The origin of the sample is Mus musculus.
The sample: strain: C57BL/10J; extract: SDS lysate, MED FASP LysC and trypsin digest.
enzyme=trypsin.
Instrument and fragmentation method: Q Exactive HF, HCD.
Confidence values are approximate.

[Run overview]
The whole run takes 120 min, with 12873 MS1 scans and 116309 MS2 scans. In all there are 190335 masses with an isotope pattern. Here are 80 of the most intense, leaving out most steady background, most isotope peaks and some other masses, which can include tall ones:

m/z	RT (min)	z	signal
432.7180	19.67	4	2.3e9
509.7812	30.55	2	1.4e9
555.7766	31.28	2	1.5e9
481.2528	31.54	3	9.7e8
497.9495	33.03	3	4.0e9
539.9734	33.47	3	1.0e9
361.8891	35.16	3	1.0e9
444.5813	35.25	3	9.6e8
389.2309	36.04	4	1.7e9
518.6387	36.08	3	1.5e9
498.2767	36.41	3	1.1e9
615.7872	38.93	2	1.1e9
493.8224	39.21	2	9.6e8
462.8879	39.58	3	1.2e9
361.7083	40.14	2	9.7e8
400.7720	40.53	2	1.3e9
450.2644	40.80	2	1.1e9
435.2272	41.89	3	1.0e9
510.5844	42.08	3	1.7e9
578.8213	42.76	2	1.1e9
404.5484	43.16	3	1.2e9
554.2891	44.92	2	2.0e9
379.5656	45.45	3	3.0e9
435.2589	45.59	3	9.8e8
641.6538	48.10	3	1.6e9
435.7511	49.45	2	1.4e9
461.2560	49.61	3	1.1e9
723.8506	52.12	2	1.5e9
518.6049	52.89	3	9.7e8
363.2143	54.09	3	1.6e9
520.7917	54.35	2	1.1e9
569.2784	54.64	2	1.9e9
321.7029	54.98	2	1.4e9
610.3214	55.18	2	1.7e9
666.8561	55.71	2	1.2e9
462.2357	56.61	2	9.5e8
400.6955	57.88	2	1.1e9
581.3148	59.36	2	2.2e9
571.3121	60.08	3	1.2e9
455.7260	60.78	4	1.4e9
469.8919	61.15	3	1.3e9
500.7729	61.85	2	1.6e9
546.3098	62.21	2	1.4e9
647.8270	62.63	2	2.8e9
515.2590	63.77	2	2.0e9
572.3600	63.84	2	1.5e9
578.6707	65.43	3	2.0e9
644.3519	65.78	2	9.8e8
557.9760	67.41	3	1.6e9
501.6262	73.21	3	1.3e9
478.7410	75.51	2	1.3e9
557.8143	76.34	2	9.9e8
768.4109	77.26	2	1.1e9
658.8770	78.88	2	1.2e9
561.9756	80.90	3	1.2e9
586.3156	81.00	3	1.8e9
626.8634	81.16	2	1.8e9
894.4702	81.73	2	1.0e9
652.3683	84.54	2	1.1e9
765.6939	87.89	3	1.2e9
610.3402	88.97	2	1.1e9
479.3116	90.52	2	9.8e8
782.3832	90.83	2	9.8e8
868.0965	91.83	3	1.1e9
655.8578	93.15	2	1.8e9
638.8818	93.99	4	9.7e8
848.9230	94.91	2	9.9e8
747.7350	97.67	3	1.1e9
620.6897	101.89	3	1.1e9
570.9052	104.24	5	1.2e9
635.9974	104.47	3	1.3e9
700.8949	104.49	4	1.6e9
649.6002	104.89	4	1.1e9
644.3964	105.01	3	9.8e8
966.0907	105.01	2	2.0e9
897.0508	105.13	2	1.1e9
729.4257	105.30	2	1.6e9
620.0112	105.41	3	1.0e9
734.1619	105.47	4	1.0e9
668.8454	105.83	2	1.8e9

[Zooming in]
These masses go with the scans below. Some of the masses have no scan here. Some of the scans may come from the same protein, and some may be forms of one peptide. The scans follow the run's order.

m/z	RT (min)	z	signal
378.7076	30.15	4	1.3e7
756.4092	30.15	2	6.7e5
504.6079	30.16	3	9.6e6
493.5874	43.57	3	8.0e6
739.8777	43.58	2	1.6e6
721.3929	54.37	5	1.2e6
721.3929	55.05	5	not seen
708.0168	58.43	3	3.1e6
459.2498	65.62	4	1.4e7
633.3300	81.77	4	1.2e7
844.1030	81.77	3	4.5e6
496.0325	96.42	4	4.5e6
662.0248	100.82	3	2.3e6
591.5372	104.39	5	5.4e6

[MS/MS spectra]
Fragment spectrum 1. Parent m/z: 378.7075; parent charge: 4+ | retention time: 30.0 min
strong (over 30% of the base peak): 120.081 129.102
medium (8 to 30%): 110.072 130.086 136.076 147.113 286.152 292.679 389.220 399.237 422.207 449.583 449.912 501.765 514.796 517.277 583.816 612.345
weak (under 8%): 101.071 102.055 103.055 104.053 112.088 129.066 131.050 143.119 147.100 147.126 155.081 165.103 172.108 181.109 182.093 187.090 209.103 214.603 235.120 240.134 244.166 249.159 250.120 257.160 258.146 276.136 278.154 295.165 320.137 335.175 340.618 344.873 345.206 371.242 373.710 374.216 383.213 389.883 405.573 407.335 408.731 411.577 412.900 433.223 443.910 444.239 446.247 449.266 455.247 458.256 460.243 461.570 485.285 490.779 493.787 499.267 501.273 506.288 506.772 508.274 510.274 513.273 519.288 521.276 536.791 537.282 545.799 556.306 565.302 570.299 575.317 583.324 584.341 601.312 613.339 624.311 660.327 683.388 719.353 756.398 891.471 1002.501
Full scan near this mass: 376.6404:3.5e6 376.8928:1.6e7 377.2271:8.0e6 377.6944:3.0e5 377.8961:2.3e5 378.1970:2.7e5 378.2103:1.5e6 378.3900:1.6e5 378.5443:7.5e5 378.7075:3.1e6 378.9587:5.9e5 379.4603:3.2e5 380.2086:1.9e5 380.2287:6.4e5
Fragment annotation:
147.11,y1 +K
660.33,y6
458.26,y8++ +RV
514.80,y9++ +I
583.32,y10++ +H
389.22,y10+++
412.90,y11+++ +A
276.14,b2 +FQ
490.78,b8++
519.29,b9++ +G
583.82,b10++ +E
129.10,y1-H2O
130.09,y1-NH3
257.16,y2-H2O
258.15,y2-NH3
506.29,y9-NH3++
510.27,b9-H2O++
101.07,imm(Q)
102.06,imm(E)
110.07,imm(H)
112.09,imm(R-NH3)
120.08,imm(F)
Top hit: FQAHIRVQGEAQK [near certain, 99%]
From: IQ motif and SEC7 domain-containing protein 1 (Iqsec1, Q8R0S2) (or a close relative)

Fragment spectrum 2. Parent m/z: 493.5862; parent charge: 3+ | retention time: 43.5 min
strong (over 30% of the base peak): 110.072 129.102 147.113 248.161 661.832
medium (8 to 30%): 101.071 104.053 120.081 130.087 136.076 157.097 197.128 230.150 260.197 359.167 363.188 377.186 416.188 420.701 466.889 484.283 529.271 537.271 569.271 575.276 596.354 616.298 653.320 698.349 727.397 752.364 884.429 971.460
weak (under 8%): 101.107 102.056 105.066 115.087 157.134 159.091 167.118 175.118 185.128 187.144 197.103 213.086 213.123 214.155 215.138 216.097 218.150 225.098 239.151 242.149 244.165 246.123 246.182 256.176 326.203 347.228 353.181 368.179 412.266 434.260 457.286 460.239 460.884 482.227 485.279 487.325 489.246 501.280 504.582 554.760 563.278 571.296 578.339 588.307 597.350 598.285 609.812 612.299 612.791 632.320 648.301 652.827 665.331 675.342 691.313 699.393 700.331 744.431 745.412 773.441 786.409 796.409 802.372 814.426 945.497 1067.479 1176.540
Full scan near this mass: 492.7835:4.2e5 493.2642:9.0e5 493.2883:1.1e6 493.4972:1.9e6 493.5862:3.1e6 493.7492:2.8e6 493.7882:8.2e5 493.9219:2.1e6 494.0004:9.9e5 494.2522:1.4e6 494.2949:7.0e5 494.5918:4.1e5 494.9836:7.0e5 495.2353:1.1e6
Fragment annotation:
147.11,y1 +K
260.20,y2 +L
347.23,y3 +S
434.26,y4 +S
537.27,y5 +C
665.33,y6 +Q
752.36,y7 +S
1067.48,y10 +PSM
612.30,y11++ +R
661.83,y12++ +V
157.10,b2 +GV
412.27,b4 +VR
596.35,b6 +PS
727.40,b7 +M
814.43,b8 +S
130.09,y1-NH3
648.30,y6-NH3
652.83,y12-H2O++
653.32,y12-NH3++
578.34,b6-H2O
796.41,b8-H2O
129.10,a2
699.39,a7
101.07,imm(Q)
101.11,imm(K)
104.05,imm(M)
Top hit: GVVRPSMSQCSSLK [near certain, 99%]
From: IQ motif and SEC7 domain-containing protein 1 (Iqsec1, Q8R0S2)

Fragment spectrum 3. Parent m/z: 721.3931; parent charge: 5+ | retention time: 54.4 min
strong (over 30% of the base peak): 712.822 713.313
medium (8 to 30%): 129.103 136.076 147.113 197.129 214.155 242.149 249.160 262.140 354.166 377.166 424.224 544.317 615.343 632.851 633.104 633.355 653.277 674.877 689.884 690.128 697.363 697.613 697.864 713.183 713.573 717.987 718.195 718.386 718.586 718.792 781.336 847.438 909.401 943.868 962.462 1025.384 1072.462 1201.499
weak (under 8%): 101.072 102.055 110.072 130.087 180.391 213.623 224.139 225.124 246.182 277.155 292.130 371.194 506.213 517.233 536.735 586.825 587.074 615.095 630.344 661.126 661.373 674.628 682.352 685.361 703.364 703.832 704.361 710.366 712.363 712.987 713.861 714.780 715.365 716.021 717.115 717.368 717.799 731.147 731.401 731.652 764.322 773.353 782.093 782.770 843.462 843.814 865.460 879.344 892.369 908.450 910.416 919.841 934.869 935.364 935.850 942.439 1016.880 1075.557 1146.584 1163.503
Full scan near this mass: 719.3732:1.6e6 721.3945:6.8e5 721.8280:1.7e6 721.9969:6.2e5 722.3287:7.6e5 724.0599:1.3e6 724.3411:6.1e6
Fragment annotation:
147.11,y1 +K
847.44,y8
424.22,y8++
962.46,y9 +N(+0.98)
1075.56,y10 +I
1146.58,y11 +A
630.34,y12++ +L
277.16,b5++
682.35,b6 +E
908.45,b8 +PE
782.09,b20+++
843.46,b22+++ +LA
129.10,y1-H2O
130.09,y1-NH3
717.80,parent-H2O^5
717.99,parent-NH3^5
101.07,imm(Q)
102.06,imm(E)
110.07,imm(H)
718.20,parent-NH3^5 isotope
Top hit: GLPREEPELRPRPPRPLESHLAIN(+0.98)GSANRQSK [very likely, 90%]
From: IQ motif and SEC7 domain-containing protein 1 (Iqsec1, Q8R0S2)

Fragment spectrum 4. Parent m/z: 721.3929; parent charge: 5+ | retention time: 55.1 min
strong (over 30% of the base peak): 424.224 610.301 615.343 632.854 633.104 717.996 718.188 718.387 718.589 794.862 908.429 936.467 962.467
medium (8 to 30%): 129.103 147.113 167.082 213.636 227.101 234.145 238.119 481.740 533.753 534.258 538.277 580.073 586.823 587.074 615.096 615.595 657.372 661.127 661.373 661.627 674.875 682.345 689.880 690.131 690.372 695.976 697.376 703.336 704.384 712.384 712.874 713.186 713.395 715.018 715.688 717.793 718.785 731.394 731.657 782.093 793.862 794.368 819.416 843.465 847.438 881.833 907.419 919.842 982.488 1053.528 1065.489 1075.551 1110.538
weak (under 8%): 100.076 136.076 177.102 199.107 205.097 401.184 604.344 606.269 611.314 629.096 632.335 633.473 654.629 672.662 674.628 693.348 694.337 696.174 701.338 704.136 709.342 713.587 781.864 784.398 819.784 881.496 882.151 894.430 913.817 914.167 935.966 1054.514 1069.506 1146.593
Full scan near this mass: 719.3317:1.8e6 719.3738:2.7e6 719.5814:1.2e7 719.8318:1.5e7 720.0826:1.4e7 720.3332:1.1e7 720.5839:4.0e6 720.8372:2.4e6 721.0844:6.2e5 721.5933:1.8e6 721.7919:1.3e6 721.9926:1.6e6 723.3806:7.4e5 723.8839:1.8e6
The same precursor as scan 3. Recurring here: that scan's b20+++, b22+++, y1, y8, y8++, y9, y10 and y11.
Fragment annotation:
147.11,y1 +K
234.15,y2 +S
847.44,y8
424.22,y8++
962.47,y9 +N(+0.98)
481.74,y9++
1075.55,y10 +I
538.28,y10++
1146.59,y11 +A
682.35,b6
782.09,b20+++
819.78,b21+++ +L
843.47,b22+++ +A
129.10,y1-H2O
717.79,parent-H2O^5
718.00,parent-NH3^5
Top hit: GLPREEPELRPRPPRPLESHLAIN(+0.98)GSANRQSK [very likely, 90%]
From: IQ motif and SEC7 domain-containing protein 1 (Iqsec1, Q8R0S2)

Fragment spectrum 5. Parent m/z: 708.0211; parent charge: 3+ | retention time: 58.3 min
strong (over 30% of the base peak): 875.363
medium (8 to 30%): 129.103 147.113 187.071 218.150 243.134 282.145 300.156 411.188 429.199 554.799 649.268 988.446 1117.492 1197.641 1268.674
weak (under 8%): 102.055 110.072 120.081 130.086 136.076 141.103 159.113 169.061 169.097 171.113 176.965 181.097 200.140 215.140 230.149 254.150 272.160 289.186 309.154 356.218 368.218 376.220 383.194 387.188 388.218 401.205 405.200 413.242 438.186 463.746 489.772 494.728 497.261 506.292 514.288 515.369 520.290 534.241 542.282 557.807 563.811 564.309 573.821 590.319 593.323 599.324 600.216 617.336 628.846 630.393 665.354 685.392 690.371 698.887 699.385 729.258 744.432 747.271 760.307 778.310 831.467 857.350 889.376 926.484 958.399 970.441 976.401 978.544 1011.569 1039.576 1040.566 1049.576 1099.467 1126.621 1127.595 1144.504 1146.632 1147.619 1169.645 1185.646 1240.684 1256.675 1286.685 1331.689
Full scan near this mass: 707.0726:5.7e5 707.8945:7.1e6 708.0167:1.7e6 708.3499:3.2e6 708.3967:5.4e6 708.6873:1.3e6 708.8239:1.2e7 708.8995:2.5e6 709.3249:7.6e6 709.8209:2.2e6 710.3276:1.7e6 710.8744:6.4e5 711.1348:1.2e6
Fragment annotation:
147.11,y1 +K
515.37,y4 +VIR
630.39,y5 +D
744.43,y6 +N
831.47,y7 +S
978.54,y8 +F
489.77,y8++
1049.58,y9 +A
1146.63,y10 +P
573.82,y10++
617.34,y11++ +S
889.38,b7
976.40,b8 +S
1144.50,b10 +PA
129.10,y1-H2O
130.09,y1-NH3
200.14,y3-NH3++
958.40,b8-H2O
102.06,a1
120.08,imm(F)
Top hit: ETRNSWDSPAFSNDVIRK [very likely, 90%]
From: IQ motif and SEC7 domain-containing protein 1 (Iqsec1, Q8R0S2)
Apparently also in the isolation window: EGLELPEDEEEK, charge 2, m/z 708.82; its peaks: b2 187.07, b3 300.16, y3 405.20, b4 429.20, y4 534.24, b5 542.28, y5 649.27, y6 778.31, y7 875.36, y8 988.45, y9 1117.49

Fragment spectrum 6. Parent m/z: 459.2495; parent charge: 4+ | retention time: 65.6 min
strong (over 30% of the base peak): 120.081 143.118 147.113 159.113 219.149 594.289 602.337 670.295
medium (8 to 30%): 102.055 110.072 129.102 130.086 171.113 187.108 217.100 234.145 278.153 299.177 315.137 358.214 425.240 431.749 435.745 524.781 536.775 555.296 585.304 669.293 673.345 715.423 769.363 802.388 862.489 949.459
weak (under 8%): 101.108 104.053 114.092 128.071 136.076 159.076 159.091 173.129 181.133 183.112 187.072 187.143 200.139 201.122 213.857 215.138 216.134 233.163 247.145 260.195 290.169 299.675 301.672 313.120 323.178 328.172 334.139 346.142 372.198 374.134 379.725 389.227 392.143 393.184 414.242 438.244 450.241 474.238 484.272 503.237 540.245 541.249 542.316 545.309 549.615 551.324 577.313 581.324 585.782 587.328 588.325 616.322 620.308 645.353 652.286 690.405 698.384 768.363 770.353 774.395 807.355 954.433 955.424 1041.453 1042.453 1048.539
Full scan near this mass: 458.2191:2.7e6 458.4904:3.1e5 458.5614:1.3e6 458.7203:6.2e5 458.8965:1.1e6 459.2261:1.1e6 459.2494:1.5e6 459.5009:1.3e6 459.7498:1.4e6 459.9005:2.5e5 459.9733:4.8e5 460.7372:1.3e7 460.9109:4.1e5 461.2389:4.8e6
Fragment annotation:
147.11,y1 +K
602.34,y5
301.67,y5++
715.42,y6 +L
358.21,y6++
862.49,y7 +F
431.75,y7++
524.78,y9++ +GE
581.32,y10++ +I
555.30,y14+++
171.11,b2 +GL
414.24,b4 +SR
673.35,b6 +QM
129.10,y1-H2O
130.09,y1-NH3
328.17,b6-H2O++
143.12,a2
645.35,a6
334.14,internal GEF
372.20,internal SRQ
503.24,internal SRQM
101.11,imm(K)
102.06,imm(E)
104.05,imm(M)
120.08,imm(F)
Top hit: GLSRQMIGEFLGNRQK [near certain, 99%]
From: IQ motif and SEC7 domain-containing protein 1 (Iqsec1, Q8R0S2) (or a close relative)

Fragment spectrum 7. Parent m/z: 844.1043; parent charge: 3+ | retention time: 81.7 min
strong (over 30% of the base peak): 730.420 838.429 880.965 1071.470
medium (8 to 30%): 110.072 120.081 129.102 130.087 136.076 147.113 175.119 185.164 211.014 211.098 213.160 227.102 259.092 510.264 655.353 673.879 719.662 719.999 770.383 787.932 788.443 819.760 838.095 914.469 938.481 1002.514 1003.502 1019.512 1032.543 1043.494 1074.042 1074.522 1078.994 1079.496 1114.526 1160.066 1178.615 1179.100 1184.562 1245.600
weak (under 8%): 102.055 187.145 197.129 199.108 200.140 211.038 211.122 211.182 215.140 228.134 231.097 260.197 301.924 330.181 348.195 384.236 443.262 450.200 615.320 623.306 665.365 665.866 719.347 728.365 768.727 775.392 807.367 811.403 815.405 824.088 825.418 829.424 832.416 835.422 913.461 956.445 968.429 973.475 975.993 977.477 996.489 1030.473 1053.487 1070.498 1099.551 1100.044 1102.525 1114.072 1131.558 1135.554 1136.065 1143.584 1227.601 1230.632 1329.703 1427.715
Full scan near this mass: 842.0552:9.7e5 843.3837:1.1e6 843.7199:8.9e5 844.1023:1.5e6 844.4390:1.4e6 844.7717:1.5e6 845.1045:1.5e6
Fragment annotation:
175.12,y1 +R
673.88,y11++
730.42,y12++ +I
787.93,y13++ +D
880.97,y15++ +GE
938.48,y16++ +D
1074.04,y19++ +GVD
228.13,b2 +NL
384.24,b3 +R
655.35,b6 +GVD
770.38,b7 +D
956.45,b9 +GE
1071.47,b10 +D
1184.56,b11 +I
719.35,b13++ +PR
975.99,b18++
1032.54,b19++ +I
1114.07,b20++ +Y
450.20,y3-NH3
1329.70,y11-NH3
665.37,y11-NH3++
1143.58,y20-NH3++
200.14,a2
838.10,parent-H2O+++
838.43,parent-NH3+++
187.15,internal TL-CO
197.13,internal TL-H2O
215.14,internal TL
231.10,internal ET
102.06,imm(E)
136.08,imm(Y)
665.87,y11-NH3++ isotope
Top hit: NLRGVDDGEDIPRETLIGIYER [near certain, 99%]
From: IQ motif and SEC7 domain-containing protein 1 (Iqsec1, Q8R0S2)

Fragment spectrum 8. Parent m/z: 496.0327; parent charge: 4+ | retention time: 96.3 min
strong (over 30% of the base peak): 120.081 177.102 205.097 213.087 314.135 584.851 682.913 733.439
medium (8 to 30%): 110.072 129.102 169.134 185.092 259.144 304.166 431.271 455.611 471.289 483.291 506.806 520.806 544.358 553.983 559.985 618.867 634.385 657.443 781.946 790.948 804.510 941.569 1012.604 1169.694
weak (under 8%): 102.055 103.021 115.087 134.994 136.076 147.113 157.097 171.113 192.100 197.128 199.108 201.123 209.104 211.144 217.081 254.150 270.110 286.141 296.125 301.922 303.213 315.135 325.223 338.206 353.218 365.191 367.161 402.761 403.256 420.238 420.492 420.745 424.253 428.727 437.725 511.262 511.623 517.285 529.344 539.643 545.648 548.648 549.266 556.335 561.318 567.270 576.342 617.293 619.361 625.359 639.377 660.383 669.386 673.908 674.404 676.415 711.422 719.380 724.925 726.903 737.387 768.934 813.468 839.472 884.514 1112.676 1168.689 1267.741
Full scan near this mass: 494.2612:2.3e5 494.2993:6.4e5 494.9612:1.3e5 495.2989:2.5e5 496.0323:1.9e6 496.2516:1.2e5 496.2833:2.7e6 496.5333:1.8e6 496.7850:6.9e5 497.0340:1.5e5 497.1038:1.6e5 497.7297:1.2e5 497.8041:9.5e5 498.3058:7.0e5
Fragment annotation:
147.11,y1 +K
303.21,y2 +R
431.27,y3 +Q
544.36,y4 +L
657.44,y5 +L
804.51,y6 +F
402.76,y6++
941.57,y7 +H
471.29,y7++
1012.60,y8 +A
506.81,y8++
338.21,y8+++
556.34,y9++ +V
1168.69,y10 +G
584.85,y10++
634.39,y11++ +V
682.91,y12++ +P
455.61,y12+++
733.44,y13++ +T
790.95,y14++ +D
839.47,y15++ +P
559.99,y15+++
420.24,y15++++
205.10,b2 +GF
304.17,b3 +V
617.29,b6 +PDT
719.38,b14++
129.10,y1-H2O
576.34,y10-NH3++
674.40,y12-NH3++
724.93,y13-NH3++
781.95,y14-H2O++
177.10,a2
157.10,internal VG
169.13,internal VP-CO
171.11,internal VA
185.09,internal PD-CO
197.13,internal VP
199.11,internal TP
209.10,internal AH
213.09,internal PD
217.08,internal DT
254.15,internal PVG
296.13,internal PDT-H2O
314.14,internal PDT
353.22,internal PVGV
365.19,internal GVAH
424.25,internal PVGVA
561.32,internal PVGVAH
110.07,imm(H)
120.08,imm(F)
420.49,y15++++ isotope
420.75,y15++++ 2nd isotope
1169.69,y10 isotope
Top hit: GFVPDTPVGVAHFLLQRK [near certain, 99%]
From: IQ motif and SEC7 domain-containing protein 1 (Iqsec1, Q8R0S2)

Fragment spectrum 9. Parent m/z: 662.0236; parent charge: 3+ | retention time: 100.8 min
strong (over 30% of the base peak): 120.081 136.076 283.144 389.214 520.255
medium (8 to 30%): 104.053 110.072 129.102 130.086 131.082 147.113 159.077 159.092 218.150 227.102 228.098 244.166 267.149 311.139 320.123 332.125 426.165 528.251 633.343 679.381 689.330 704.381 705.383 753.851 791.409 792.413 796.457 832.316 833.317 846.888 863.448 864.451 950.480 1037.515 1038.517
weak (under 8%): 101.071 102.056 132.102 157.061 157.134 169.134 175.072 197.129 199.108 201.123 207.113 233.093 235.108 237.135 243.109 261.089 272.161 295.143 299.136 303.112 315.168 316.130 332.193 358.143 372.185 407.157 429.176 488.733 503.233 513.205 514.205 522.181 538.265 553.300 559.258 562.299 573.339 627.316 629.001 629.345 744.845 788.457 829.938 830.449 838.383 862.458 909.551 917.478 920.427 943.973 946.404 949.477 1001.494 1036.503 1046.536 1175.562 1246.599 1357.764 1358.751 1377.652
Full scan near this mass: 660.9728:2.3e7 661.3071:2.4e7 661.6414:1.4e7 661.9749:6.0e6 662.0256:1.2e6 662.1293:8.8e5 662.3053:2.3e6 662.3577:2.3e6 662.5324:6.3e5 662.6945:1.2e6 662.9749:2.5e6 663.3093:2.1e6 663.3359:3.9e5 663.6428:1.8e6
Fragment annotation:
147.11,y1 +K
244.17,y2 +P
796.46,y7
909.55,y8 +L
573.34,y10++ +VH
1357.76,y12 +PD
679.38,y12++
829.94,y15++ +MAV
629.00,y17+++ +PE
197.13,b2 +VP
528.25,b5 +EMA
627.32,b6 +V
538.27,b10++
129.10,y1-H2O
130.09,y1-NH3
169.13,a2
101.07,imm(Q)
102.06,imm(E)
104.05,imm(M)
110.07,imm(H)
Top hit: VPEMAVPDVHLPDVQLPK [very likely, 90%]
From: Periaxin (Prx, O55103)
Apparently also in the isolation window: YFDSFGDLSSASAIMGNAK, charge 3, m/z 660.97; its peaks: y2 218.15, b2 311.14, y3 332.19, y4 389.21, b3 426.17, y5 520.26, y6 633.34, y7 704.38, y8 791.41, b7 832.32, y10 949.48, y11 1036.50

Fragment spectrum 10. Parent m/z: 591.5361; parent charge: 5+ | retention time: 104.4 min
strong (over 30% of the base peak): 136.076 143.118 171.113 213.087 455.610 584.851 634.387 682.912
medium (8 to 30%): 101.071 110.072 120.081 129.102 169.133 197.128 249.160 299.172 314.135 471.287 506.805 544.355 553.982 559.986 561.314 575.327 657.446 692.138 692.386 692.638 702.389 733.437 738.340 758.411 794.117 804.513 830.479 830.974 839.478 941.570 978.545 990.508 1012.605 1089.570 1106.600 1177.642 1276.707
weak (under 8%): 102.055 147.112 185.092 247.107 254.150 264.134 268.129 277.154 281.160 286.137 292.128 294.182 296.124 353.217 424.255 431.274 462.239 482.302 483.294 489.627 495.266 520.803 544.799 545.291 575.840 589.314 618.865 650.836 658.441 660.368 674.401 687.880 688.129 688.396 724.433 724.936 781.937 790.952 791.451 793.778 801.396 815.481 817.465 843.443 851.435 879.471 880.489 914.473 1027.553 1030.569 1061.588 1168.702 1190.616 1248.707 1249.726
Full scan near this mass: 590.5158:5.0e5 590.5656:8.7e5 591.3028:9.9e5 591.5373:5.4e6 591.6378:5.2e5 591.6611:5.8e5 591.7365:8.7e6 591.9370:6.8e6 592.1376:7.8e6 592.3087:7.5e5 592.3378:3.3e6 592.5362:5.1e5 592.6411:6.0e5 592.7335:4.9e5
Compared with scan 8, the neutral mass is about 972.54 Da heavier. The peaks in common include scan 8's y10++, y11++, y12++, y12+++, y13++, y14++, y15++ and y15+++. Moved by the same mass: that scan's b2 to 1177.64 (b10 here), b3 to 1276.71 (b11 here).
Fragment annotation:
147.11,y1 +K
431.27,y3 +QR
544.36,y4 +L
657.45,y5 +L
804.51,y6 +F
941.57,y7 +H
471.29,y7++
1012.61,y8 +A
506.81,y8++
1168.70,y10 +GV
584.85,y10++
634.39,y11++ +V
682.91,y12++ +P
455.61,y12+++
733.44,y13++ +T
790.95,y14++ +D
839.48,y15++ +P
559.99,y15+++
793.78,y21+++
171.11,b2 +GI
299.17,b3 +Q
462.24,b4 +Y
575.33,b5 +L
688.40,b6 +I
1030.57,b9 +ERG
1177.64,b10 +F
1276.71,b11 +V
129.10,y1-H2O
674.40,y12-NH3++
724.43,y13-H2O++
781.94,y14-H2O++
830.48,y15-H2O++
830.97,y15-NH3++
880.49,y16-NH3++
281.16,b3-H2O
143.12,a2
1248.71,a11
169.13,internal VP-CO
185.09,internal PD-CO
197.13,internal VP
213.09,internal PD
249.16,internal YL-CO
254.15,internal PVG
264.13,internal QY-CO
277.15,internal YL
292.13,internal QY
296.12,internal PDT-H2O
314.14,internal PDT
353.22,internal PVGV
424.26,internal PVGVA
561.31,internal PVGVAH
101.07,imm(Q)
102.06,imm(E)
110.07,imm(H)
120.08,imm(F)
136.08,imm(Y)
724.94,y13-H2O++ isotope
791.45,y14++ isotope
794.12,y21+++ isotope
Top hit: GIQYLIERGFVPDTPVGVAHFLLQRK [near certain, 99%]
From: IQ motif and SEC7 domain-containing protein 1 (Iqsec1, Q8R0S2)

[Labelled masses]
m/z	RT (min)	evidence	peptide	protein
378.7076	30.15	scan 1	FQAHIRVQGEAQK	Iqsec1 (or a close relative)
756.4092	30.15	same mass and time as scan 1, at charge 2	FQAHIRVQGEAQK	Iqsec1 (or a close relative)
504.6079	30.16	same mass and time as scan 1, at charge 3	FQAHIRVQGEAQK	Iqsec1 (or a close relative)
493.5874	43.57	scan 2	GVVRPSMSQCSSLK	Iqsec1
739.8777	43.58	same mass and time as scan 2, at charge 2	GVVRPSMSQCSSLK	Iqsec1
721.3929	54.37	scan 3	GLPREEPELRPRPPRPLESHLAIN(+0.98)GSANRQSK	Iqsec1
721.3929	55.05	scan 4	GLPREEPELRPRPPRPLESHLAIN(+0.98)GSANRQSK	Iqsec1
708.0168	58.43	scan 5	ETRNSWDSPAFSNDVIRK	Iqsec1
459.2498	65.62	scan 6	GLSRQMIGEFLGNRQK	Iqsec1 (or a close relative)
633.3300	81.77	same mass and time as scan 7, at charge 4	NLRGVDDGEDIPRETLIGIYER	Iqsec1
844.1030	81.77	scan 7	NLRGVDDGEDIPRETLIGIYER	Iqsec1
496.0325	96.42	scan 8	GFVPDTPVGVAHFLLQRK	Iqsec1
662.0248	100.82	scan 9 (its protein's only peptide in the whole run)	VPEMAVPDVHLPDVQLPK	Prx (rests on one peptide)
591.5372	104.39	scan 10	GIQYLIERGFVPDTPVGVAHFLLQRK	Iqsec1

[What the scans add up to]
- Scans 1, 2, 3, 4, 5, 6, 7, 8 and 10: 8 peptides of IQ motif and SEC7 domain-containing protein 1 (Iqsec1, Q8R0S2). These scans cover residues 427-458, 506-523, 540-581, 609-621, 683-704 and 879-892 of its 961 residues. 2 of the peptides could also come from a close relative.